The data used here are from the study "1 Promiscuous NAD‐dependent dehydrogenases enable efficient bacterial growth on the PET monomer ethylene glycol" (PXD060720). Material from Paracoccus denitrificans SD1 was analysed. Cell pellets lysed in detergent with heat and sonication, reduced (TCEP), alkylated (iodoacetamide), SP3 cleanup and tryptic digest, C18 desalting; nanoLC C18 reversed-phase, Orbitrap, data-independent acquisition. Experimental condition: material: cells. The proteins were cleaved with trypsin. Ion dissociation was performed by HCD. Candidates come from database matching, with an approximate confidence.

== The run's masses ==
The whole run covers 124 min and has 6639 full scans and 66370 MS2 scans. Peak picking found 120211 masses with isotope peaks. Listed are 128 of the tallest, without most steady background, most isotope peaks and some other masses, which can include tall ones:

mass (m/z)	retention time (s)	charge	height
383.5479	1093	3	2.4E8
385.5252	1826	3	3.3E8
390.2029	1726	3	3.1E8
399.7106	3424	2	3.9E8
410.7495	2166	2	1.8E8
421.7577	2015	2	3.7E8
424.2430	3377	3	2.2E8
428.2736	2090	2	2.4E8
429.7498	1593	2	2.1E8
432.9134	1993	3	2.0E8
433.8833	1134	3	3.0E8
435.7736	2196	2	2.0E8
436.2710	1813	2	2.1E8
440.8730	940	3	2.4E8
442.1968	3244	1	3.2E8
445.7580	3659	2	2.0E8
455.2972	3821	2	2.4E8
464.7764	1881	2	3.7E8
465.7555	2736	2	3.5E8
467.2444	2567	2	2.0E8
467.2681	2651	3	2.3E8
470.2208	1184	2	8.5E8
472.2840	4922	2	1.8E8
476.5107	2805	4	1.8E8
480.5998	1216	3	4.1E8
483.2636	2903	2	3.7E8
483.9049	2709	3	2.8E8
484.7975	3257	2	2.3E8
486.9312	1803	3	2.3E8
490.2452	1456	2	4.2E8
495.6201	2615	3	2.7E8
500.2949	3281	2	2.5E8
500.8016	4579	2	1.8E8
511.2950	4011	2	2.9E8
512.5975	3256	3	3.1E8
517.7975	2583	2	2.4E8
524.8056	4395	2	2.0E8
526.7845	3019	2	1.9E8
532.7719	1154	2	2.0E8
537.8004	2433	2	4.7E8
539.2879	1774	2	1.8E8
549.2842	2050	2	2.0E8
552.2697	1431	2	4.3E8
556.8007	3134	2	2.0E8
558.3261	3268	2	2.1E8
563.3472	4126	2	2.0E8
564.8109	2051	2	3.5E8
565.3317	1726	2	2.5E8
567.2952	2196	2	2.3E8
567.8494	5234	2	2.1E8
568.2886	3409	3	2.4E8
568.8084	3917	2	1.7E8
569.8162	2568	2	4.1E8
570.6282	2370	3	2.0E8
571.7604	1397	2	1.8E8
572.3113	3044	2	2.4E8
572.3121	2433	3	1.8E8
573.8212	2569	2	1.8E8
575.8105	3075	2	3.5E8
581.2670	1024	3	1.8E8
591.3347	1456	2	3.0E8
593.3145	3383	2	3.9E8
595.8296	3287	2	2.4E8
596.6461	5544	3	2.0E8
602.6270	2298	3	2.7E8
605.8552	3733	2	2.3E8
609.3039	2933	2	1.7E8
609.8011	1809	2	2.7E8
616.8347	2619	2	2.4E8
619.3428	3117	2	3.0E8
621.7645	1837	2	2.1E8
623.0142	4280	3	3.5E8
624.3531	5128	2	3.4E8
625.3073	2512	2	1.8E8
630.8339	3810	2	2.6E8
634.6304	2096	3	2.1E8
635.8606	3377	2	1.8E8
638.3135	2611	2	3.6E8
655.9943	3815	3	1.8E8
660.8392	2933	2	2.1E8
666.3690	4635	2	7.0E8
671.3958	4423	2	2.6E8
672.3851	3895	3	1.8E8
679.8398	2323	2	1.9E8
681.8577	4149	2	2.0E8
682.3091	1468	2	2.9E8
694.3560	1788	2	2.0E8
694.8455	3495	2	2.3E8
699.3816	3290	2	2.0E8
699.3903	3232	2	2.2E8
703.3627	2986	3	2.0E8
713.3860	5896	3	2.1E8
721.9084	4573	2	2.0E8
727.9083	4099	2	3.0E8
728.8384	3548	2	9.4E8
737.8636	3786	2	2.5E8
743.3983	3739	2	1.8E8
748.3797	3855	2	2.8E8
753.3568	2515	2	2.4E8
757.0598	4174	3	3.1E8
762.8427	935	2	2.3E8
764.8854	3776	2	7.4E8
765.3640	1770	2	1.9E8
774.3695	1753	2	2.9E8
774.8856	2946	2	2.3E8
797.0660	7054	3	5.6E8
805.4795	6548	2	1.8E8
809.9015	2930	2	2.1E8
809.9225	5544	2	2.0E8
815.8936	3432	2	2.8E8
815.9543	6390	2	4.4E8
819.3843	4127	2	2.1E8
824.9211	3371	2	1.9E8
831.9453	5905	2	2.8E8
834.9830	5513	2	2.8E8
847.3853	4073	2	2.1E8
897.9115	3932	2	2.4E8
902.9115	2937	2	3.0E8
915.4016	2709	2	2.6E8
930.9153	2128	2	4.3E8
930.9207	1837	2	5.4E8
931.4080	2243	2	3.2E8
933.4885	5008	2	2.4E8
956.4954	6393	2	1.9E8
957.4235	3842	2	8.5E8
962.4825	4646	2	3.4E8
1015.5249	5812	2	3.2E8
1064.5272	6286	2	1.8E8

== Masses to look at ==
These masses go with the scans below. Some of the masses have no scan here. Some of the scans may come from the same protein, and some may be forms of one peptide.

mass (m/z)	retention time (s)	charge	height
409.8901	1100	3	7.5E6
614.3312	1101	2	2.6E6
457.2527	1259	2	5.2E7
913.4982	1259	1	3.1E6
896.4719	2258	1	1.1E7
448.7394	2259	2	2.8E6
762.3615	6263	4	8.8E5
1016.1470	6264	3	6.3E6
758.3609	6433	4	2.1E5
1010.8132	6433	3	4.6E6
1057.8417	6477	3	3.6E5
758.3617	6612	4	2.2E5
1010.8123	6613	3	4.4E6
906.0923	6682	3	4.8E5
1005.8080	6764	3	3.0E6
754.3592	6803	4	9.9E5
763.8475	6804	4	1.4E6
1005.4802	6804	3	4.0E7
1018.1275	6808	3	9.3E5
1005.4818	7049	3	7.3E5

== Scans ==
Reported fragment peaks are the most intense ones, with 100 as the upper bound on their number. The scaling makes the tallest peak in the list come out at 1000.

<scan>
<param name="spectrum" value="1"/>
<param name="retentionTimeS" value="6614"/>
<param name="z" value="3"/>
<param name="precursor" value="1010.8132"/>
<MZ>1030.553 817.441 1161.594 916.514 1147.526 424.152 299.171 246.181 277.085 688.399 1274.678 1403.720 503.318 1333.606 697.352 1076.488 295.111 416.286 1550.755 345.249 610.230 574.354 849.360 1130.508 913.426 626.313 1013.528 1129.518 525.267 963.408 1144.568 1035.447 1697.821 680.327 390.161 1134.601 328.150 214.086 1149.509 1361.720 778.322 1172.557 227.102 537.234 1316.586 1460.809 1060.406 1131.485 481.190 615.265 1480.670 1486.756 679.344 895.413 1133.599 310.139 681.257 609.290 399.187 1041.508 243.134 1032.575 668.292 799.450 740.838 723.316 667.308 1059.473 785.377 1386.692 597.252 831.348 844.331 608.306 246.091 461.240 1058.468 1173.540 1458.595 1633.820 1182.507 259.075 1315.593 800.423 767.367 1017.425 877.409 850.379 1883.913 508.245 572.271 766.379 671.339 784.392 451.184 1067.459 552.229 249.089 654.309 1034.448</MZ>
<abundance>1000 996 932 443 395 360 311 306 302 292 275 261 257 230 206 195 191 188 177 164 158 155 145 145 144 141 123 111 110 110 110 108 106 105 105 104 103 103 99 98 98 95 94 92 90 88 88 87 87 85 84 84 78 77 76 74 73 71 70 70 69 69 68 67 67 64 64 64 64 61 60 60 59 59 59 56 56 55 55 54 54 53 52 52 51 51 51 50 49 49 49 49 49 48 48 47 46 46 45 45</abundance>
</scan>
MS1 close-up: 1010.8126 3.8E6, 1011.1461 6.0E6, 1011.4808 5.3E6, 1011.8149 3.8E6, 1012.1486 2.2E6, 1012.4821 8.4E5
Rank 1: LANPETASEYAWFM[Oxidation]ELMNVENASAVVK, 0.99
Source protein: Extracellular solute-binding protein, family 5 (Pden_1328, A1B1N9)
Labelled peaks: 227.102: int(PE); 243.134: int(EL); 246.091: int(MN); 246.181: y2; 249.089: int(M[Oxidation]E-CO); 259.075: int(M[Oxidation]E-H2O); 277.085: int(M[Oxidation]E); 295.111: int(FM[Oxidation]); 299.171: b3; 310.139: int(PET-H2O); 328.150: int(PET); 345.249: y3; 399.187: int(PETA); 416.286: y4; 424.152: int(FM[Oxidation]E); 451.184: int(ASEY); 481.190: int(WFM[Oxidation]); 503.318: y5; 508.245: b5-NH3; 525.267: b5; 537.234: int(FM[Oxidation]EL); 552.229: int(AWFM[Oxidation]); 574.354: y6; 608.306: b6-H2O; 609.290: b6-NH3; 610.230: int(WFM[Oxidation]E); 615.265: int(PETASE); 626.313: b6; 679.344: b7-H2O; 680.327: b7-NH3; 688.399: y7; 697.352: b7; 766.379: b8-H2O; 817.441: y8; 895.413: b9-H2O; 913.426: b9; 916.514: y9; 1013.528: y10-NH3; 1030.553: y10; 1059.473: b10-NH3; 1076.488: b10; 1129.518: b11-H2O; 1130.508: b11-NH3; 1144.568: y11-NH3; 1147.526: b11; 1161.594: y11; 1274.678: y12; 1315.593: b12-H2O; 1316.586: b12-NH3; 1333.606: b12; 1386.692: y13-NH3; 1403.720: y13; 1480.670: b13; 1486.756: y14-CH4SO; 1550.755: y14; 1633.820: y15-CH4SO; 1697.821: y15; 1883.913: y16

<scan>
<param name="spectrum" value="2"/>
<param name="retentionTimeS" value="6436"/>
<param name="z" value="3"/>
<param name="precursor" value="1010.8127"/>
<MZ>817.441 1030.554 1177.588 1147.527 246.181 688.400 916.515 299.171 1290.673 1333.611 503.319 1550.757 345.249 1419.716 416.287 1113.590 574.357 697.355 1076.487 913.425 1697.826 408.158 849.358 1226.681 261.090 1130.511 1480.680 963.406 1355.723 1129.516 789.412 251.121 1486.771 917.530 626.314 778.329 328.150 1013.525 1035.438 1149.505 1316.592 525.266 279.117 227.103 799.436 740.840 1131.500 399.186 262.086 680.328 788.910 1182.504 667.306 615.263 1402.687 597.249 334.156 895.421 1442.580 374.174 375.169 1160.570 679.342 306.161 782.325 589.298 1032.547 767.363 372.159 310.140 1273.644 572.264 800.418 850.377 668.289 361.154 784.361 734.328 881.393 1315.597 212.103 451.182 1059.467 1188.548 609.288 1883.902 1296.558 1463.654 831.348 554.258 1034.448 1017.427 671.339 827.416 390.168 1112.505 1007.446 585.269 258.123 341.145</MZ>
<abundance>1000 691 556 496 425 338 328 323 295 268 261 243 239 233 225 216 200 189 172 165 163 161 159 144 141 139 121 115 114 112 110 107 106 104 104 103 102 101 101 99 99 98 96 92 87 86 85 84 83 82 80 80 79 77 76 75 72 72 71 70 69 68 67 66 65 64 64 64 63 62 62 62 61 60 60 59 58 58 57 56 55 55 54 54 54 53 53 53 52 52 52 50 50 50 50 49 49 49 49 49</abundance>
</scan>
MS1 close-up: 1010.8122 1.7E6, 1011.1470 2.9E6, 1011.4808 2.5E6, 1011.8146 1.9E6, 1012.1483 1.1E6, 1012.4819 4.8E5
The same precursor as scan 1, but 3 min earlier. A modification may sit on another residue here, which would move the fragments between the two sites. Recurring here: scan 1's y6, y7, y8, y9, y10, y14, y15 and y16.
Rank 1: LANPETASEYAWFMELM[Oxidation]NVENASAVVK, 0.99
Source protein: Extracellular solute-binding protein, family 5 (Pden_1328, A1B1N9)
Labelled peaks: 212.103: int(NP); 227.103: int(PE); 246.181: y2; 251.121: int(FM-CO); 258.123: int(AW); 261.090: int(ME); 262.086: int(M[Oxidation]N); 279.117: int(FM); 299.171: b3; 306.161: int(WF-CO); 310.140: int(PET-H2O); 328.150: int(PET); 334.156: int(WF); 341.145: int(NPE); 345.249: y3; 361.154: int(M[Oxidation]NV); 372.159: int(ELM[Oxidation]-H2O); 374.174: int(MEL); 375.169: int(LM[Oxidation]N); 390.168: int(ELM[Oxidation]); 399.186: int(PETA); 408.158: int(FME); 416.287: y4; 451.182: int(ASEY); 503.319: y5; 525.266: b5; 574.357: y6; 589.298: y11^2+; 609.288: b6-NH3; 615.263: int(PETASE); 626.314: b6; 679.342: b7-H2O; 680.328: b7-NH3; 688.400: y7; 697.355: b7; 767.363: b8-NH3; 799.436: y8-H2O; 800.418: y8-NH3; 817.441: y8; 895.421: b9-H2O; 913.425: b9; 916.515: y9; 1013.525: y10-NH3; 1030.554: y10; 1059.467: b10-NH3; 1076.487: b10; 1113.590: y11-CH4SO; 1129.516: b11-H2O; 1130.511: b11-H2O M+1; 1147.527: b11; 1160.570: y11-NH3; 1177.588: y11; 1226.681: y12-CH4SO; 1273.644: y12-NH3; 1290.673: y12; 1315.597: b12-H2O; 1333.611: b12; 1355.723: y13-CH4SO; 1402.687: y13-NH3; 1419.716: y13; 1463.654: b13-NH3; 1480.680: b13; 1550.757: y14; 1697.826: y15; 1883.902: y16

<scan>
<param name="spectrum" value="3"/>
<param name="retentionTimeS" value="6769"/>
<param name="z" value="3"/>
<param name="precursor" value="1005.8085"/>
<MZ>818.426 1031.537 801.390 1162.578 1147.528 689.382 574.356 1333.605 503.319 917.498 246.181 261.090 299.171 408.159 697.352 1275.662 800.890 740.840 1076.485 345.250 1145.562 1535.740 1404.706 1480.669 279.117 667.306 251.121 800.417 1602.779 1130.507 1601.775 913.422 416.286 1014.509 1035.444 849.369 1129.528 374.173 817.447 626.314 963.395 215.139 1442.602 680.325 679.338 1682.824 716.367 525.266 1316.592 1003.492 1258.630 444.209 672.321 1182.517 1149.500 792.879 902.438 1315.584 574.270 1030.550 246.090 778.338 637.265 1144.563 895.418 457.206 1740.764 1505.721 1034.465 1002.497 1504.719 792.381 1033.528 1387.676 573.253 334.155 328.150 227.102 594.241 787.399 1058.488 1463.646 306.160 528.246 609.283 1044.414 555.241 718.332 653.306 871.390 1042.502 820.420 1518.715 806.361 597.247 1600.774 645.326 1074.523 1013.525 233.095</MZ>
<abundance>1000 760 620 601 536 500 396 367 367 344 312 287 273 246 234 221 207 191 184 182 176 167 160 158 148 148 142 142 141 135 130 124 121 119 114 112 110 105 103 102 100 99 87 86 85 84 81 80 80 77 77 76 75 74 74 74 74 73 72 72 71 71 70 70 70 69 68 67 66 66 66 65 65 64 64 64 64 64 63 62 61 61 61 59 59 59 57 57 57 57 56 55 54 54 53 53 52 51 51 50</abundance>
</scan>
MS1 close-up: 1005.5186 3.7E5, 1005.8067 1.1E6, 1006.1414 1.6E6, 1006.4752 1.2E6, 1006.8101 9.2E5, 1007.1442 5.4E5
Relative to scan 2, this peptide measures about 15.01 Da lighter. Shared peaks include that scan's b11, b12, b13, y2, y3, y4, y5 and y6. Moved by the same mass: scan 2's y11 to 1162.578, y12 to 1275.662, y13 to 1404.706, y14 to 1535.740, y15 to 1682.824.
Rank 1: LANPETASEYAWFMELMNVEN[Deamidated]ASAVVK, 0.99
Source protein: Extracellular solute-binding protein, family 5 (Pden_1328, A1B1N9)
Labelled peaks: 227.102: int(PE); 233.095: int(ME-CO); 246.090: int(MN); 246.181: y2; 251.121: int(FM-CO); 261.090: int(ME); 279.117: int(FM); 299.171: b3; 306.160: int(WF-CO); 328.150: int(PET); 334.155: int(WF); 345.250: y3; 374.173: int(MEL); 408.159: int(FME); 416.286: y4; 503.319: y5; 525.266: b5; 574.356: y6; 594.241: int(WFME); 609.283: b6-NH3; 626.314: b6; 679.338: b7-H2O; 680.325: b7-NH3; 689.382: y7; 697.352: b7; 800.417: y8-H2O; 818.426: y8; 895.418: b9-H2O; 913.422: b9; 917.498: y9; 1013.525: y10-H2O; 1014.509: y10-NH3; 1031.537: y10; 1058.488: b10-H2O; 1076.485: b10; 1130.507: b11-NH3; 1144.563: y11-H2O; 1147.528: b11; 1162.578: y11; 1258.630: y12-NH3; 1275.662: y12; 1315.584: b12-H2O; 1316.592: b12-H2O M+1; 1333.605: b12; 1387.676: y13-NH3; 1404.706: y13; 1463.646: b13-NH3; 1480.669: b13; 1518.715: y14-NH3; 1535.740: y14; 1682.824: y15; 1740.764: b15

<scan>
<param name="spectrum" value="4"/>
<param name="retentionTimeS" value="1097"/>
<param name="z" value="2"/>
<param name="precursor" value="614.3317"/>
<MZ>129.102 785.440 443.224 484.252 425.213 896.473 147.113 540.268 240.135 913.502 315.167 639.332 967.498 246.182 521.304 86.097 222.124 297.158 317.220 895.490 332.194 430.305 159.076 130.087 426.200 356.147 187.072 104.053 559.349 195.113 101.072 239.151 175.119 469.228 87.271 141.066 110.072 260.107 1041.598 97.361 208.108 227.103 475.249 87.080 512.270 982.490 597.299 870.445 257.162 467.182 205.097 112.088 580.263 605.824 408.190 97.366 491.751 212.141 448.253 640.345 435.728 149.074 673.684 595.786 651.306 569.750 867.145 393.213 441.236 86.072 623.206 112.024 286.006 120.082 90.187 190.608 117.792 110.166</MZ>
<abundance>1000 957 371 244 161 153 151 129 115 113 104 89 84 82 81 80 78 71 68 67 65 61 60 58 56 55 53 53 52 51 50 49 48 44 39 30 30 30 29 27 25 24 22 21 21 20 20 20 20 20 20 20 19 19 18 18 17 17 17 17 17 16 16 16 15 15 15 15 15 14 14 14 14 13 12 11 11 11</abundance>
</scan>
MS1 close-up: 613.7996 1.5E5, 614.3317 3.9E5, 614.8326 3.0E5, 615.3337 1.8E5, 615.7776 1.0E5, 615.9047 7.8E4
Rank 1: GEKQPEELAVK, 0.99
Source protein: Extracellular solute-binding protein, family 5 (Pden_1328, A1B1N9)
Labelled peaks: 86.097: imm. L/I; 101.072: imm. Q; 129.102: y1-H2O; 130.087: y1-NH3; 147.113: y1; 159.076: a2; 187.072: b2; 227.103: int(PE); 246.182: y2; 257.162: int(KQ); 297.158: b3-H2O; 315.167: b3; 317.220: y3; 356.147: int(PEE); 425.213: b4-H2O; 426.200: b4-NH3; 430.305: y4; 443.224: b4; 448.253: y8-H2O^2+; 469.228: int(PEEL); 491.751: b9^2+; 521.304: y9^2+; 540.268: int(PEELA); 559.349: y5; 605.824: p-NH3^2+; 651.306: b6-H2O; 785.440: y7; 895.490: y8-H2O; 896.473: y8-NH3; 913.502: y8; 982.490: b9; 1041.598: y9

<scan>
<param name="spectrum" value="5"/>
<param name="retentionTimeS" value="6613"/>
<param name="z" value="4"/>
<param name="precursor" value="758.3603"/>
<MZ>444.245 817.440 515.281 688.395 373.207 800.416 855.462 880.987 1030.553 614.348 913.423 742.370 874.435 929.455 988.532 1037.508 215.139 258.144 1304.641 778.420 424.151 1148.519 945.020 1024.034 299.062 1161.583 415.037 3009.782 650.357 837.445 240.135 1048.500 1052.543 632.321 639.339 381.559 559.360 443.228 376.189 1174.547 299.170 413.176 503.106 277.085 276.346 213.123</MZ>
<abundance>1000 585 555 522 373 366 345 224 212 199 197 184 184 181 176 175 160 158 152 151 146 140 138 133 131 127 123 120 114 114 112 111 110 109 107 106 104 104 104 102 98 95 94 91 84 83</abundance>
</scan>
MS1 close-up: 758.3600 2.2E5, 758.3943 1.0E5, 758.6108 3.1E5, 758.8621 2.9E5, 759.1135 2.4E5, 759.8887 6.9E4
Same neutral mass as scan 2, in a different charge state, but 3 min later. A modification may sit on another residue here, which would move the fragments between the two sites. Shared peaks include scan 2's b3, b9, y7, y8 and y10.
Rank 1: LANPETASEYAWFM[Oxidation]ELMNVENASAVVK, 0.55
Source protein: Extracellular solute-binding protein, family 5 (Pden_1328, A1B1N9), if the peptide is right
Labelled peaks: 240.135: int(SAV-H2O); 258.144: int(SAV); 299.170: b3; 424.151: int(FM[Oxidation]E); 688.395: y7; 800.416: y8-NH3; 817.440: y8; 913.423: b9; 1030.553: y10; 1161.583: y11
Likely co-fragmented peptide: AQTLAADAIIFDLEDAVAPAEK, 3+, precursor 758.06. Ions: 444.245: y4; 515.281: y5; 614.348: y6; 742.370: b8; 929.455: y9

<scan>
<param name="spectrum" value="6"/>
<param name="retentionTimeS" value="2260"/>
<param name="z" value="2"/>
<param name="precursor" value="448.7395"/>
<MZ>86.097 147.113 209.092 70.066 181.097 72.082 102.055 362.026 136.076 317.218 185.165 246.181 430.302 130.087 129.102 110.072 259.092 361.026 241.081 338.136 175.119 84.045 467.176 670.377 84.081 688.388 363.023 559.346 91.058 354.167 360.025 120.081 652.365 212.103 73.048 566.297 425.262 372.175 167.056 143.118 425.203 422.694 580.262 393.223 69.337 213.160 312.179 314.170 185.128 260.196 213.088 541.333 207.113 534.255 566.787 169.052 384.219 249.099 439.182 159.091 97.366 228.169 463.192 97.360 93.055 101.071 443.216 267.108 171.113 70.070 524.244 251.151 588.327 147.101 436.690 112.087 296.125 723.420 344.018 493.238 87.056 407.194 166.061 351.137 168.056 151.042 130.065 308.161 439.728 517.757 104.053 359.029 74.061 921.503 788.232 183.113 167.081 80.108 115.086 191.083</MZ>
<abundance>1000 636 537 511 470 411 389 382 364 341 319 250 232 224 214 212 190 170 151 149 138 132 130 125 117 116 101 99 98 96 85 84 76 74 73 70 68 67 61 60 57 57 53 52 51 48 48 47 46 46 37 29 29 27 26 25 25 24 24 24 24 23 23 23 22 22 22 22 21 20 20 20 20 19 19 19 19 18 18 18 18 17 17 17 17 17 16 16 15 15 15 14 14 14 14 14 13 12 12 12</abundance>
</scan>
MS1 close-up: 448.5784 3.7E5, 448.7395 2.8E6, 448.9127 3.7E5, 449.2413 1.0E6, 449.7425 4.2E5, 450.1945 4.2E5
Against scan 4, the neutral mass is about 331.18 Da lighter. The peaks in common include scan 4's y1, y2, y3, y4 and y5.
Rank 1: [Gln->pyro-Glu]-QPEELAVK, 0.99
Source protein: Extracellular solute-binding protein, family 5 (Pden_1328, A1B1N9)
Labelled peaks: 70.066: imm. P; 72.082: imm. V; 84.045: a1; 84.081: imm. K-NH3; 86.097: imm. L/I; 101.071: imm. Q; 102.055: imm. E; 129.102: y1-H2O; 130.087: y1-NH3; 143.118: int(AV-CO); 147.113: y1; 171.113: int(AV); 181.097: a2; 185.128: int(LA); 191.083: b2-H2O; 209.092: b2; 228.169: y2-H2O; 241.081: int(EE-H2O); 246.181: y2; 259.092: int(EE); 314.170: int(ELA); 317.218: y3; 338.136: b3; 354.167: int(EEL-H2O); 372.175: int(EEL); 384.219: y7-H2O^2+; 393.223: y7^2+; 430.302: y4; 439.182: a4; 443.216: int(EELA); 467.176: b4; 541.333: y5-H2O; 559.346: y5; 580.262: b5; 670.377: y6-H2O; 688.388: y6

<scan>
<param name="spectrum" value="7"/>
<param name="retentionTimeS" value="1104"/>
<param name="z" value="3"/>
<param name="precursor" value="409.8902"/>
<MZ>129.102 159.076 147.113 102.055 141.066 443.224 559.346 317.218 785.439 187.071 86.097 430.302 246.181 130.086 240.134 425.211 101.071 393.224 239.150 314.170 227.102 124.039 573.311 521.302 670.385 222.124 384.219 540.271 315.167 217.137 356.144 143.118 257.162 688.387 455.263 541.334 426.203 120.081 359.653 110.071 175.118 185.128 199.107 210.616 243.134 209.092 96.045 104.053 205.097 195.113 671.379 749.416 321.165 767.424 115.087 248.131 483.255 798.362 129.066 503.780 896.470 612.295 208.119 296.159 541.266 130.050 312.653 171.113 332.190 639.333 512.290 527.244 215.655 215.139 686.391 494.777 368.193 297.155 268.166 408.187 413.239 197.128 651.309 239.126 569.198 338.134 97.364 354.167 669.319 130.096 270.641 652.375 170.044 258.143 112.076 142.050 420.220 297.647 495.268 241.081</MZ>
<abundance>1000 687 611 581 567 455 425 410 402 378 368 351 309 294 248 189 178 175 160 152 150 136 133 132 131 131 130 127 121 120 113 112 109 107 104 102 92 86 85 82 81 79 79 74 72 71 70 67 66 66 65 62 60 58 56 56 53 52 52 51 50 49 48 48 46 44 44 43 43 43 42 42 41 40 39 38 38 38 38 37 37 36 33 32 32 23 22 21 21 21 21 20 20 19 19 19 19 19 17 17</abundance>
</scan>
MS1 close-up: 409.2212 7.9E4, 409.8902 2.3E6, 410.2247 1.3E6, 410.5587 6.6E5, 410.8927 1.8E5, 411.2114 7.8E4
The same neutral mass as scan 4, in a different charge state and at about the same time. Recurring here: that scan's b4, y1, y2, y3, y4, y5, y7 and y9^2+.
Rank 1: GEKQPEELAVK, 0.99
Source protein: Extracellular solute-binding protein, family 5 (Pden_1328, A1B1N9)
Labelled peaks: 86.097: imm. L/I; 101.071: imm. Q; 102.055: imm. E; 129.102: y1-H2O; 130.086: y1-NH3; 143.118: int(AV-CO); 147.113: y1; 159.076: a2; 171.113: int(AV); 185.128: int(LA); 187.071: b2; 199.107: int(PE-CO); 209.092: int(PE-H2O); 215.139: int(EL-CO); 215.655: y4^2+; 227.102: int(PE); 240.134: int(EK-H2O); 243.134: int(EL); 246.181: y2; 257.162: int(KQ); 258.143: int(EK); 270.641: b5^2+; 296.159: int(ELA-H2O); 297.155: b3-H2O; 314.170: int(ELA); 315.167: b3; 317.218: y3; 338.134: int(PEE-H2O); 356.144: int(PEE); 384.219: y7-H2O^2+; 393.224: y7^2+; 413.239: int(ELAV); 425.211: b4-H2O; 430.302: y4; 443.224: b4; 483.255: int(EKQP); 512.290: y9-H2O^2+; 521.302: y9^2+; 540.271: b5; 541.334: y5-H2O; 559.346: y5; 639.333: int(PEELAV); 651.309: b6-H2O; 669.319: b6; 688.387: y6; 767.424: y7-H2O; 785.439: y7; 798.362: b7; 896.470: y8-NH3

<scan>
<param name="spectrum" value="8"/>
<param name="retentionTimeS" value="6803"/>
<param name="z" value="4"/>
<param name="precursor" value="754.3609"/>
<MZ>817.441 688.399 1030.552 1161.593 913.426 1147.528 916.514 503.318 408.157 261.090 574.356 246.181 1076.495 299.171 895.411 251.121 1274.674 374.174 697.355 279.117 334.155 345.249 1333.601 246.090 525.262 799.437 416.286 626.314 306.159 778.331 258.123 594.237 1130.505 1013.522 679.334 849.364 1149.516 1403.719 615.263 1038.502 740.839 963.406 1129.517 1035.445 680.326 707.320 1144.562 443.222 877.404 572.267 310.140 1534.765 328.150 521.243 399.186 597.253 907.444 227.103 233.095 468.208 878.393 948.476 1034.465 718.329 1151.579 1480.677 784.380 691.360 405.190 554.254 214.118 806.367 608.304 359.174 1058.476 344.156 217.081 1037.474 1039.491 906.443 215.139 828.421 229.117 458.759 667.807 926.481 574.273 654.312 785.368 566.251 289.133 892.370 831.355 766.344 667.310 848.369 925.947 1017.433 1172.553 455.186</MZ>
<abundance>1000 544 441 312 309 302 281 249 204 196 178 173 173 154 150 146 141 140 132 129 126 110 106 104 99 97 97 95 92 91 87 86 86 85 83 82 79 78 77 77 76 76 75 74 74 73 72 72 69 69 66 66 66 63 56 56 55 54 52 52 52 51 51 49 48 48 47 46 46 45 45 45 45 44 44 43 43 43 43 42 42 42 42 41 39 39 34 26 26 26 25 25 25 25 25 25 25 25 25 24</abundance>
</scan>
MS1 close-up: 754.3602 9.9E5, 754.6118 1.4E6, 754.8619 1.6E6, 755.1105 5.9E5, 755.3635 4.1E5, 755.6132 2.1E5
Compared with scan 3, the neutral mass is about 0.99 Da lighter. The peaks in common include scan 3's b11, b12, b13, y2, y3, y4, y5 and y6. Shifted by that mass: that scan's y7 to 688.399, y8 to 817.441, y9 to 916.514, y10 to 1030.552, y11 to 1161.593.
Rank 1: LANPETASEYAWFMELMNVENASAVVK, 0.99
Source protein: Extracellular solute-binding protein, family 5 (Pden_1328, A1B1N9)
Labelled peaks: 214.118: int(NV); 217.081: int(SE); 227.103: int(PE); 229.117: int(VE); 233.095: int(ME-CO); 246.090: int(MN); 246.181: y2; 251.121: int(FM-CO); 258.123: int(AW); 261.090: int(ME); 279.117: int(FM); 299.171: b3; 306.159: int(WF-CO); 310.140: int(PET-H2O); 328.150: int(PET); 334.155: int(WF); 344.156: int(NASA); 345.249: y3; 359.174: int(LMN); 374.174: int(MEL); 399.186: int(PETA); 405.190: int(AWF); 408.157: int(FME); 416.286: y4; 458.759: y9^2+; 503.318: y5; 521.243: int(FMEL); 525.262: b5; 574.356: y6; 594.237: int(WFME); 608.304: b6-H2O; 615.263: int(PETASE); 626.314: b6; 679.334: b7-H2O; 680.326: b7-NH3; 688.399: y7; 697.355: b7; 784.380: b8; 799.437: y8-H2O; 817.441: y8; 895.411: b9-H2O; 913.426: b9; 916.514: y9; 925.947: y16-NH3^2+; 1013.522: y10-NH3; 1030.552: y10; 1058.476: b10-H2O; 1076.495: b10; 1129.517: b11-H2O; 1130.505: b11-NH3; 1144.562: y11-NH3; 1147.528: b11; 1161.593: y11; 1274.674: y12; 1333.601: b12; 1403.719: y13; 1480.677: b13; 1534.765: y14

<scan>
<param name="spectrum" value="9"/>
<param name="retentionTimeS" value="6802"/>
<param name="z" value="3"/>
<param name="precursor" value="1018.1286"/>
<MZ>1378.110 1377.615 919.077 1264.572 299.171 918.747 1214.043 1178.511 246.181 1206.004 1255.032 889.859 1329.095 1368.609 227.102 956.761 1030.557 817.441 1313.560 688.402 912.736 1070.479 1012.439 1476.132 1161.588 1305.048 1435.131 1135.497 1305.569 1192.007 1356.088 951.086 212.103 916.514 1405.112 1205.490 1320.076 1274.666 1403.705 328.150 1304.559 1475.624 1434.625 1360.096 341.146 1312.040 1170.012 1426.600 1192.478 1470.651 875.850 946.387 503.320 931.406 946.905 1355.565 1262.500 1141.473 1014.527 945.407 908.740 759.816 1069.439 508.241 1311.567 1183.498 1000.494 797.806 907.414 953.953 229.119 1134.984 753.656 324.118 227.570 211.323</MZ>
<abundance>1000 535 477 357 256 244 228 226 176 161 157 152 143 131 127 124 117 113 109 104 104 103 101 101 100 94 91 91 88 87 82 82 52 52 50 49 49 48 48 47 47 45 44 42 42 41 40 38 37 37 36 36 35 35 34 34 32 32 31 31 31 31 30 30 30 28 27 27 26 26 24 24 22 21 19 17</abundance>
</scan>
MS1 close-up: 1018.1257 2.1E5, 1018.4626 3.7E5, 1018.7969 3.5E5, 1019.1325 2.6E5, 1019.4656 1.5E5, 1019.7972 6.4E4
Relative to scan 8, the neutral mass is about 37.95 Da heavier. Shared peaks include scan 8's y5, y7, y8, y9, y10, y11, y12 and y13.
Rank 1: LANPETASEYAWFMELMNVENASAVVK with a calcium ion in place of two protons (+37.947 Da); the site is not settled, 0.90
Source protein: Extracellular solute-binding protein, family 5 (Pden_1328, A1B1N9)
Labelled peaks: 246.181: y2; 299.171: b3; 328.150: int(PET); 341.146: int(NPE); 503.320: y5; 508.241: b5-NH3; 688.402: y7; 817.441: y8; 916.514: y9; 918.747: y24^3+; 919.077: y24^3+ M+1; 956.761: y25^3+; 1012.439: p-NH3^3+; 1030.557: y10; 1134.984: y19^2+; 1161.588: y11; 1170.012: y20-NH3^2+; 1178.511: y20^2+; 1214.043: y21^2+; 1264.572: y22^2+; 1274.666: y12; 1320.076: y23-H2O^2+; 1329.095: y23^2+; 1368.609: y24-H2O^2+; 1377.615: y24^2+; 1378.110: y24^2+ M+1; 1403.705: y13; 1434.625: y25^2+; 1435.131: y25^2+ M+1

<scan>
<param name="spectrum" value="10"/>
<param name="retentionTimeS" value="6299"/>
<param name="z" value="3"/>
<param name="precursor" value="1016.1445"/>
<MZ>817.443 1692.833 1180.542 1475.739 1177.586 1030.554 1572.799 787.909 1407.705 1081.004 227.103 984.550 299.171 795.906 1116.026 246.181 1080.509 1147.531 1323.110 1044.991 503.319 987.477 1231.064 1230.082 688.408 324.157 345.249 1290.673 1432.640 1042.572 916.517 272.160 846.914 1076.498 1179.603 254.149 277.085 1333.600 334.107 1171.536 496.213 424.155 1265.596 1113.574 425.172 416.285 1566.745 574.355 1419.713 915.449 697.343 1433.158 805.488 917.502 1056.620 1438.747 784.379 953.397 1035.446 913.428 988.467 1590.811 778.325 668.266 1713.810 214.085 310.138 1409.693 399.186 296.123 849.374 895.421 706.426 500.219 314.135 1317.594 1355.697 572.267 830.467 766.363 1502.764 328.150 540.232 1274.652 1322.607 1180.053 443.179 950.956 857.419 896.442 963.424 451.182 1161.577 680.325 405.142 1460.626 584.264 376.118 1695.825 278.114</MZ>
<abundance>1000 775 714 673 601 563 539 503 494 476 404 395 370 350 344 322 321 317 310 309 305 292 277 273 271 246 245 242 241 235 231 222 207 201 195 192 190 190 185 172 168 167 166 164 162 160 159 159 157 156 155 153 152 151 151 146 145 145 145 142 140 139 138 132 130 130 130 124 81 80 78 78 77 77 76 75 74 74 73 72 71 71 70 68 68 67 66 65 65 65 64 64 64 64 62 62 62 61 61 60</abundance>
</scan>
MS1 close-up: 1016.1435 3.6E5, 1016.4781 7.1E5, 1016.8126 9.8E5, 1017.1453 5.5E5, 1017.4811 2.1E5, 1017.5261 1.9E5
Against scan 1, this peptide measures about 15.99 Da heavier. Recurring here: scan 1's y3, y4, y5, y6, y7, y8, y9 and y10. Moved by the same mass: scan 1's y11 to 1177.586, y12 to 1290.673, y13 to 1419.713, y14 to 1566.745, y15 to 1713.810.
Rank 1: LANPETASEYAWFM[Oxidation]ELM[Oxidation]NVENASAVVK, 0.99
Source protein: Extracellular solute-binding protein, family 5 (Pden_1328, A1B1N9)
Labelled peaks: 246.181: y2; 299.171: b3; 310.138: int(PET-H2O); 328.150: int(PET); 345.249: y3; 399.186: int(PETA); 416.285: y4; 424.155: int(FM[Oxidation]E); 451.182: int(ASEY); 503.319: y5; 574.355: y6; 680.325: b7-NH3; 688.408: y7; 697.343: b7; 766.363: b8-H2O; 784.379: b8; 817.443: y8; 857.419: y15^2+; 895.421: b9-H2O; 913.428: b9; 916.517: y9; 1030.554: y10; 1076.498: b10; 1147.531: b11; 1177.586: y11; 1290.673: y12; 1317.594: y23-NH3^2+; 1333.600: b12; 1419.713: y13; 1566.745: y14; 1695.825: y15-H2O; 1713.810: y15
Likely co-fragmented peptide: ALSMDAVEAANSGHPGMPMGMADVATVLFR, 3+, precursor 1016.15. Ions: 272.160: b3; 706.426: y6; 805.488: y7; 1407.705: y13; 1692.833: y16

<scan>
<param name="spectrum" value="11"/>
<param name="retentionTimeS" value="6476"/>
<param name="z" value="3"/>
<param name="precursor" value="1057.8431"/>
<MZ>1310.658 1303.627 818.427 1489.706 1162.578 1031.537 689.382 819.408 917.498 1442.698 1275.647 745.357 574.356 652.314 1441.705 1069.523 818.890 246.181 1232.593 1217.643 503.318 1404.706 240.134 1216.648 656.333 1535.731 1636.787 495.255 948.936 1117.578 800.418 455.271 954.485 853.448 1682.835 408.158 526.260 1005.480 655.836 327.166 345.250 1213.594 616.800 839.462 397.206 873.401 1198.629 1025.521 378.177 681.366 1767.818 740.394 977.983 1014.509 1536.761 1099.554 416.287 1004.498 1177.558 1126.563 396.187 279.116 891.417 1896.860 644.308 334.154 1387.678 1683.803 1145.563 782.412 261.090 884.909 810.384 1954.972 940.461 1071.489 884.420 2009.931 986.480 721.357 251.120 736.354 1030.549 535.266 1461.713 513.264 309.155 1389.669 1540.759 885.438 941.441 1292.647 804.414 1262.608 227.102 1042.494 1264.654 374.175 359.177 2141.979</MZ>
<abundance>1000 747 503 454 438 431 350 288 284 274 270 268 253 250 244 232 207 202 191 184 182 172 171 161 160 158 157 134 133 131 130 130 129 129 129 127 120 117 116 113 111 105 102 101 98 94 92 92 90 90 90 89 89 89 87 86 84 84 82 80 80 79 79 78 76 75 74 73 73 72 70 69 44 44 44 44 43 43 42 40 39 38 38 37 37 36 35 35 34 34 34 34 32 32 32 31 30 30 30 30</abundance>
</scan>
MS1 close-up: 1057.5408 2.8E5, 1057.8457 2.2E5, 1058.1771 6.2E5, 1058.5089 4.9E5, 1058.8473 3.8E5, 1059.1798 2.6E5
Relative to scan 3, this peptide measures about 156.10 Da heavier. The peaks in common include that scan's y8, y9, y10, y11, y12, y13, y14 and y15. Moved by the same mass: that scan's b3 to 455.271 (b4 here), b5 to 681.366 (b6 here), b6 to 782.412 (b7 here), b7 to 853.448 (b8 here), b9 to 1069.523 (b10 here).
Rank 1: RLANPETASEYAWFMELMNVEN[Deamidated]ASAVVK, 0.99
Source protein: Extracellular solute-binding protein, family 5 (Pden_1328, A1B1N9)
Labelled peaks: 227.102: int(PE); 246.181: y2; 251.120: int(FM-CO); 261.090: int(ME); 279.116: int(FM); 334.154: int(WF); 345.250: y3; 359.177: int(LMN); 374.175: int(MEL); 408.158: int(FME); 416.287: y4; 455.271: b4; 503.318: y5; 526.260: b10-H2O^2+; 535.266: b10^2+; 574.356: y6; 616.800: b11^2+; 652.314: b12^2+; 681.366: b6; 689.382: y7; 736.354: b13-H2O^2+; 745.357: b13^2+; 782.412: b7; 800.418: y8-H2O; 810.384: b14-NH3^2+; 818.427: y8; 818.890: b14^2+; 853.448: b8; 884.420: b15^2+; 917.498: y9; 948.936: b16^2+; 1005.480: b17^2+; 1014.509: y10-NH3; 1031.537: y10; 1069.523: b10; 1145.563: y11-NH3; 1162.578: y11; 1177.558: b20^2+; 1232.593: b11; 1275.647: y12; 1303.627: b12; 1387.678: y13-NH3; 1404.706: y13; 1461.713: a13; 1489.706: b13; 1535.731: y14; 1636.787: b14; 1682.835: y15; 1767.818: b15; 1896.860: b16; 2009.931: b17

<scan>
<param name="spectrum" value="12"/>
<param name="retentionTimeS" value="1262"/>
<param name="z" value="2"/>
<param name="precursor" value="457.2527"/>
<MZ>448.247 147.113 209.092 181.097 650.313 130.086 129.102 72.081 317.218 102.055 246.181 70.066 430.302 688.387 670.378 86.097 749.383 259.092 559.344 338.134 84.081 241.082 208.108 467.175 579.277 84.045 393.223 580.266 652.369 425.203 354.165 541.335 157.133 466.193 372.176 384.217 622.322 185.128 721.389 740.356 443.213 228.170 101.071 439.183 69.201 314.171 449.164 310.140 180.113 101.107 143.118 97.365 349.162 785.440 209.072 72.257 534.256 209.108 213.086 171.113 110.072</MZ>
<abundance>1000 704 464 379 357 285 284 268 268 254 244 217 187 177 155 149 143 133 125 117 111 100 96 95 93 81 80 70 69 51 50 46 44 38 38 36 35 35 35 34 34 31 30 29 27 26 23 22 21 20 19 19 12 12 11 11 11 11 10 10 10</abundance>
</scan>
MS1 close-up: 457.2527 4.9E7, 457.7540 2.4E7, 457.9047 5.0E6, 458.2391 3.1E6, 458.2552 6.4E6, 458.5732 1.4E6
Relative to scan 6, this peptide measures about 17.03 Da heavier. Shared peaks include that scan's y1, y2, y3, y4, y5, y6 and y7^2+.
Rank 1: QPEELAVK, 0.99
Source protein: Extracellular solute-binding protein, family 5 (Pden_1328, A1B1N9)
Labelled peaks: 70.066: imm. P; 72.081: imm. V; 84.045: imm. E-H2O; 84.081: imm. K-NH3; 86.097: imm. L/I; 101.071: a1; 101.107: imm. K; 102.055: imm. E; 129.102: y1-H2O; 130.086: y1-NH3; 143.118: int(AV-CO); 147.113: y1; 157.133: int(LA-CO); 171.113: int(AV); 185.128: int(LA); 208.108: b2-H2O; 209.092: b2-NH3; 228.170: y2-H2O; 241.082: int(EE-H2O); 246.181: y2; 259.092: int(EE); 314.171: int(ELA); 317.218: y3; 338.134: b3-NH3; 354.165: int(EEL-H2O); 372.176: int(EEL); 384.217: y7-H2O^2+; 393.223: y7^2+; 430.302: y4; 443.213: int(EELA); 448.247: p-H2O^2+; 466.193: b4-H2O; 467.175: b4-NH3; 541.335: y5-H2O; 559.344: y5; 579.277: b5-H2O; 580.266: b5-NH3; 650.313: b6-H2O; 670.378: y6-H2O; 688.387: y6; 749.383: b7-H2O; 785.440: y7

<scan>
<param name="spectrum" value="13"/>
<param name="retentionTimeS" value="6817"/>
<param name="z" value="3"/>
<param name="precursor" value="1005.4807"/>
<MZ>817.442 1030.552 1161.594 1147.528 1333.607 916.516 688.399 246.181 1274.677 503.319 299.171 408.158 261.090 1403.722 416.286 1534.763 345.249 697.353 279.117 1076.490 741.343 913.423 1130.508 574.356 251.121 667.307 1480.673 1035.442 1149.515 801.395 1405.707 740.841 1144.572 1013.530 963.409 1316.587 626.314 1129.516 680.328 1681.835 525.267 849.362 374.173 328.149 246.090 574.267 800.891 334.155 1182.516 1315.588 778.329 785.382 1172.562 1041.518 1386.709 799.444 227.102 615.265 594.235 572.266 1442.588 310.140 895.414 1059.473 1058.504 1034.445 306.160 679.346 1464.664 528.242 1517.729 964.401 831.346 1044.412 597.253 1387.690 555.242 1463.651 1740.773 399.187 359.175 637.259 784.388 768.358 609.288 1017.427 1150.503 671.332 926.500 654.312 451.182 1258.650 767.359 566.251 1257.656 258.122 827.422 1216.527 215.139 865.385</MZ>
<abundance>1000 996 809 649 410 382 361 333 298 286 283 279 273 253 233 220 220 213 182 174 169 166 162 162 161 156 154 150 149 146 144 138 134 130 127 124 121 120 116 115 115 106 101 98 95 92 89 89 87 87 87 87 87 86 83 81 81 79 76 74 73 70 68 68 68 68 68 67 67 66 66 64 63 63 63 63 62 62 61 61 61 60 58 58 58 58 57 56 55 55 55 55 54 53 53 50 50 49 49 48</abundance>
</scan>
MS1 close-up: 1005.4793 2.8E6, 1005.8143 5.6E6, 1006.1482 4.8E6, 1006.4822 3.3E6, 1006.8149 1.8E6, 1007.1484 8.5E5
Same neutral mass as scan 8, in a different charge state and at about the same time. Shared peaks include scan 8's y7, y8, y9, y10, y11, y12, y13 and y14.
Rank 1: LANPETASEYAWFMELMNVENASAVVK, 0.99
Source protein: Extracellular solute-binding protein, family 5 (Pden_1328, A1B1N9)
Labelled peaks: 227.102: int(PE); 246.090: int(MN); 246.181: y2; 251.121: int(FM-CO); 258.122: int(AW); 261.090: int(ME); 279.117: int(FM); 299.171: b3; 306.160: int(WF-CO); 310.140: int(PET-H2O); 328.149: int(PET); 334.155: int(WF); 345.249: y3; 359.175: int(LMN); 374.173: int(MEL); 399.187: int(PETA); 408.158: int(FME); 416.286: y4; 451.182: int(ASEY); 503.319: y5; 525.267: b5; 574.356: y6; 594.235: int(WFME); 609.288: b6-NH3; 615.265: int(PETASE); 626.314: b6; 679.346: b7-H2O; 680.328: b7-NH3; 688.399: y7; 697.353: b7; 767.359: b8-NH3; 784.388: b8; 817.442: y8; 895.414: b9-H2O; 913.423: b9; 916.516: y9; 1013.530: y10-NH3; 1030.552: y10; 1059.473: b10-NH3; 1076.490: b10; 1129.516: b11-H2O; 1130.508: b11-NH3; 1144.572: y11-NH3; 1147.528: b11; 1161.594: y11; 1257.656: y12-NH3; 1258.650: y12-NH3 M+1; 1274.677: y12; 1315.588: b12-H2O; 1316.587: b12-NH3; 1333.607: b12; 1403.722: y13; 1463.651: b13-NH3; 1464.664: b13-NH3 M+1; 1480.673: b13; 1517.729: y14-NH3; 1534.763: y14; 1681.835: y15; 1740.773: b15

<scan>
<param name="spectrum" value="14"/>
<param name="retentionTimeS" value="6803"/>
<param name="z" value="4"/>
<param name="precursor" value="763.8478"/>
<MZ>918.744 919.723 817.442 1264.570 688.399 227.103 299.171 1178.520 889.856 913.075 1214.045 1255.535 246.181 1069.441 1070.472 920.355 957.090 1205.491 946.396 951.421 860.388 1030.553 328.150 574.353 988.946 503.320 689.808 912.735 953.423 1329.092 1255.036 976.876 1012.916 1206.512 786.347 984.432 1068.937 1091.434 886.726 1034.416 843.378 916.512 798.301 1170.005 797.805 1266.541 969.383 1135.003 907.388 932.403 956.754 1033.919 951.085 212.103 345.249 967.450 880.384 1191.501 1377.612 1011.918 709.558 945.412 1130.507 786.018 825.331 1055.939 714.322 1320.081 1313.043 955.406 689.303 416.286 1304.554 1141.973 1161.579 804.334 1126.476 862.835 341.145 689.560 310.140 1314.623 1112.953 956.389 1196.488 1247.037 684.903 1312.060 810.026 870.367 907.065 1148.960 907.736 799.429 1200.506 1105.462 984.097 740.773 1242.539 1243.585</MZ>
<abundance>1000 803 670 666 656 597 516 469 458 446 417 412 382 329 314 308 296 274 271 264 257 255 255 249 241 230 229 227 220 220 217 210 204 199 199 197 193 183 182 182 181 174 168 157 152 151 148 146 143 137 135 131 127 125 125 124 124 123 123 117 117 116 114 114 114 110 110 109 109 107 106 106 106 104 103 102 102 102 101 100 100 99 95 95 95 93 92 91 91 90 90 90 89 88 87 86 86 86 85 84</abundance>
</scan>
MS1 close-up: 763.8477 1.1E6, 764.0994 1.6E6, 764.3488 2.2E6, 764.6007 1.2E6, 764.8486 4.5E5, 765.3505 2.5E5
The same neutral mass as scan 9, in a different charge state and at about the same time. A modification may sit on another residue here, which would move the fragments between the two sites. The peaks in common include that scan's y10, y11, y19^2+, y20^2+, y21^2+, y22^2+, y23^2+ and y24^2+.
Rank 1: LANPETASEYAWFMELMNVENASAVVK plus a calcium ion in place of two protons (+37.947 Da), site not determined, 0.90
Source protein: Extracellular solute-binding protein, family 5 (Pden_1328, A1B1N9)
Labelled peaks: 246.181: y2; 299.171: b3; 310.140: int(PET-H2O); 328.150: int(PET); 341.145: int(NPE); 345.249: y3; 416.286: y4; 503.320: y5; 574.353: y6; 688.399: y7; 689.303: y24^4+; 689.560: y24^4+ M+1; 689.808: y24^4+ M+2; 799.429: y8-H2O; 817.442: y8; 860.388: y15^2+; 916.512: y9; 953.423: y16^2+; 988.946: y17^2+; 1030.553: y10; 1070.472: y18^2+; 1126.476: y19-NH3^2+; 1130.507: b11-NH3; 1135.003: y19^2+; 1161.579: y11; 1170.005: y20-NH3^2+; 1178.520: y20^2+; 1214.045: y21^2+; 1255.535: y22-H2O^2+; 1264.570: y22^2+; 1320.081: y23-H2O^2+; 1329.092: y23^2+; 1377.612: y24^2+

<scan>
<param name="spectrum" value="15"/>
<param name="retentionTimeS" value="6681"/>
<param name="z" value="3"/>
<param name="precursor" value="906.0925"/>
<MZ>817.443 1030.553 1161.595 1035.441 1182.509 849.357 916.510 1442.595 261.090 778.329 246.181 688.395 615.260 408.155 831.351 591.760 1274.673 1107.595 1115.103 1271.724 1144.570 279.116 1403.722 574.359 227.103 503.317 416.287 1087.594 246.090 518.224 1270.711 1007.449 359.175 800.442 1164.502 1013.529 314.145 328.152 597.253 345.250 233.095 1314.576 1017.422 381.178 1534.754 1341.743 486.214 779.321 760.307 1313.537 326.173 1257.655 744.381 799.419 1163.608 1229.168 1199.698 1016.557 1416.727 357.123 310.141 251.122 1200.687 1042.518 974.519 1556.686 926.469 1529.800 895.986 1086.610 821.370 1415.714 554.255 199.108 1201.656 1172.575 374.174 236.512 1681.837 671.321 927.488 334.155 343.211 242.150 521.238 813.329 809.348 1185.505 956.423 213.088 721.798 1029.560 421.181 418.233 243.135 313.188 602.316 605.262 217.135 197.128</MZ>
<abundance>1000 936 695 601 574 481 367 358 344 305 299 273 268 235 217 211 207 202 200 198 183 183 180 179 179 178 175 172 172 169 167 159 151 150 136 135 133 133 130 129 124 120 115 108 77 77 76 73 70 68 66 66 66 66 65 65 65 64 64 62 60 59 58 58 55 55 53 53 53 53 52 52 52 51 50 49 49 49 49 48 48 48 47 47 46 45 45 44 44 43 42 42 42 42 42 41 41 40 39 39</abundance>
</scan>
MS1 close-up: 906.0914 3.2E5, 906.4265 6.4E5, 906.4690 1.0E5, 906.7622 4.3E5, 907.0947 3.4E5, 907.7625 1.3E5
Against scan 8, the neutral mass is about 298.16 Da lighter. Recurring here: that scan's y7, y8, y9, y10, y11, y12, y13 and y14. Moved by the same mass: scan 8's b5 to 227.103 (b2 here), b6 to 328.152 (b3 here), b8 to 486.214 (b5 here), b9 to 615.260 (b6 here), b10 to 778.329 (b7 here).
Rank 1: PETASEYAWFMELMNVENASAVVK, 0.99
Source protein: Extracellular solute-binding protein, family 5 (Pden_1328, A1B1N9)
Labelled peaks: 199.108: a2; 227.103: b2; 233.095: int(ME-CO); 243.135: int(EL); 246.090: int(MN); 246.181: y2; 251.122: int(FM-CO); 261.090: int(ME); 279.116: int(FM); 310.141: b3-H2O; 328.152: b3; 334.155: int(WF); 345.250: y3; 359.175: int(LMN); 374.174: int(MEL); 381.178: b4-H2O; 416.287: y4; 486.214: b5; 503.317: y5; 574.359: y6; 597.253: b6-H2O; 615.260: b6; 688.395: y7; 760.307: b7-H2O; 778.329: b7; 799.419: y8-H2O; 817.443: y8; 821.370: a8; 831.351: b8-H2O; 849.357: b8; 916.510: y9; 1007.449: a9; 1013.529: y10-NH3; 1017.422: b9-H2O; 1030.553: y10; 1035.441: b9; 1042.518: y18-H2O^2+; 1144.570: y11-NH3; 1161.595: y11; 1164.502: b10-H2O; 1182.509: b10; 1257.655: y12-NH3; 1274.673: y12; 1313.537: b11; 1403.722: y13; 1442.595: b12; 1534.754: y14; 1681.837: y15

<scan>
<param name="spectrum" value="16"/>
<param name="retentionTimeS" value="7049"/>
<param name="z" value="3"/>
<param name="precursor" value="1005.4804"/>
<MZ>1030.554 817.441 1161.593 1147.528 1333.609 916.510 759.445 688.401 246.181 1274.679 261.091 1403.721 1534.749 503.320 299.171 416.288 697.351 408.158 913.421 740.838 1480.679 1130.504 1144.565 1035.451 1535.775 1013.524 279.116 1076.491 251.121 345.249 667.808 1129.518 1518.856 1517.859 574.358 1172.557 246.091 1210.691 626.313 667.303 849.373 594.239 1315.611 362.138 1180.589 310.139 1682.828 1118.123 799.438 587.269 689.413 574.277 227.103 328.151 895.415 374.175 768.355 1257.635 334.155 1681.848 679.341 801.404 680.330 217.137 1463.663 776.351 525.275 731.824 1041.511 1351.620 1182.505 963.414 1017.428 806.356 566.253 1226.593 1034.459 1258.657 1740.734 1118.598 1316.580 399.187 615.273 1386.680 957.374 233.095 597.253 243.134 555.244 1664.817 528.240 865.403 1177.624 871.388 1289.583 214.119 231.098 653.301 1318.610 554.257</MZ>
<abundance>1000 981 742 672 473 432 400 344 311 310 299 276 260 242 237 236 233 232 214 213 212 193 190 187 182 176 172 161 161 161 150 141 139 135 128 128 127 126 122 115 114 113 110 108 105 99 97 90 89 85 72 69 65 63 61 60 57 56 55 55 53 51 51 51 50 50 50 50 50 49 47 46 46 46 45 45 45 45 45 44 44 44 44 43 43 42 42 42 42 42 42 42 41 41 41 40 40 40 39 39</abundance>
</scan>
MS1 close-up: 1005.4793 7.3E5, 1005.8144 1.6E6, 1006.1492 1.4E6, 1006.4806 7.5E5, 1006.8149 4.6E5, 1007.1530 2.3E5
Same precursor as scan 13, but 4 min later. Recurring here: scan 13's y7, y8, y9, y10, y11, y12, y13 and y14.
Rank 1: LANPETASEYAWFMELMNVENASAVVK, 0.99
Source protein: Extracellular solute-binding protein, family 5 (Pden_1328, A1B1N9)
Labelled peaks: 214.119: int(NV); 227.103: int(PE); 231.098: int(ET); 233.095: int(ME-CO); 243.134: int(EL); 246.091: int(MN); 246.181: y2; 251.121: int(FM-CO); 261.091: int(ME); 279.116: int(FM); 299.171: b3; 310.139: int(PET-H2O); 328.151: int(PET); 334.155: int(WF); 345.249: y3; 374.175: int(MEL); 399.187: int(PETA); 408.158: int(FME); 416.288: y4; 503.320: y5; 574.358: y6; 594.239: int(WFME); 626.313: b6; 679.341: b7-H2O; 680.330: b7-NH3; 688.401: y7; 697.351: b7; 799.438: y8-H2O; 817.441: y8; 895.415: b9-H2O; 913.421: b9; 916.510: y9; 1013.524: y10-NH3; 1030.554: y10; 1076.491: b10; 1129.518: b11-H2O; 1130.504: b11-NH3; 1144.565: y11-NH3; 1147.528: b11; 1161.593: y11; 1274.679: y12; 1316.580: b12-NH3; 1333.609: b12; 1403.721: y13; 1463.663: b13-NH3; 1480.679: b13; 1534.749: y14; 1664.817: y15-NH3

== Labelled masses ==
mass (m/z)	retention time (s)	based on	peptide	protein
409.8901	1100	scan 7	GEKQPEELAVK	Extracellular solute-binding protein, family 5 (A1B1N9)
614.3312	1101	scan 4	GEKQPEELAVK	Extracellular solute-binding protein, family 5 (A1B1N9)
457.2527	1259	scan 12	QPEELAVK	Extracellular solute-binding protein, family 5 (A1B1N9)
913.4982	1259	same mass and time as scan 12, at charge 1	QPEELAVK	Extracellular solute-binding protein, family 5 (A1B1N9)
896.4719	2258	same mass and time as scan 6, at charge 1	[Gln->pyro-Glu]-QPEELAVK	Extracellular solute-binding protein, family 5 (A1B1N9)
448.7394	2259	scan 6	[Gln->pyro-Glu]-QPEELAVK	Extracellular solute-binding protein, family 5 (A1B1N9)
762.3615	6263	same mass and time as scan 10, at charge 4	LANPETASEYAWFM[Oxidation]ELM[Oxidation]NVENASAVVK	Extracellular solute-binding protein, family 5 (A1B1N9)
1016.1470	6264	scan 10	LANPETASEYAWFM[Oxidation]ELM[Oxidation]NVENASAVVK	Extracellular solute-binding protein, family 5 (A1B1N9)
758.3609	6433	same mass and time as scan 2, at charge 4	LANPETASEYAWFMELM[Oxidation]NVENASAVVK	Extracellular solute-binding protein, family 5 (A1B1N9)
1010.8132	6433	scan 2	LANPETASEYAWFMELM[Oxidation]NVENASAVVK	Extracellular solute-binding protein, family 5 (A1B1N9)
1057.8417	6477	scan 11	RLANPETASEYAWFMELMNVEN[Deamidated]ASAVVK	Extracellular solute-binding protein, family 5 (A1B1N9)
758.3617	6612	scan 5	LANPETASEYAWFM[Oxidation]ELMNVENASAVVK (uncertain)	Extracellular solute-binding protein, family 5 (A1B1N9), if the peptide is right
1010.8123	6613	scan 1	LANPETASEYAWFM[Oxidation]ELMNVENASAVVK	Extracellular solute-binding protein, family 5 (A1B1N9)
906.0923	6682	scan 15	PETASEYAWFMELMNVENASAVVK	Extracellular solute-binding protein, family 5 (A1B1N9)
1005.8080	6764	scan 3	LANPETASEYAWFMELMNVEN[Deamidated]ASAVVK	Extracellular solute-binding protein, family 5 (A1B1N9)
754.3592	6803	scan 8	LANPETASEYAWFMELMNVENASAVVK	Extracellular solute-binding protein, family 5 (A1B1N9)
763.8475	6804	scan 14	LANPETASEYAWFMELMNVENASAVVK with a calcium ion in place of two protons (+37.947 Da) (unlocalised)	Extracellular solute-binding protein, family 5 (A1B1N9)
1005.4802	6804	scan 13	LANPETASEYAWFMELMNVENASAVVK	Extracellular solute-binding protein, family 5 (A1B1N9)
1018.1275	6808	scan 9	LANPETASEYAWFMELMNVENASAVVK + a calcium ion in place of two protons (+37.947 Da) (site open)	Extracellular solute-binding protein, family 5 (A1B1N9)
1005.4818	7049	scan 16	LANPETASEYAWFMELMNVENASAVVK	Extracellular solute-binding protein, family 5 (A1B1N9)

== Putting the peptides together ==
- Scans 1, 2, 3, 4, 6, 7, 8, 9, 10, 11, 12, 13, 14, 15 and 16: 5 peptides of Extracellular solute-binding protein, family 5 (Pden_1328, A1B1N9). These scans cover residues 120-158 of its 534 residues. Scan 5 may belong here too.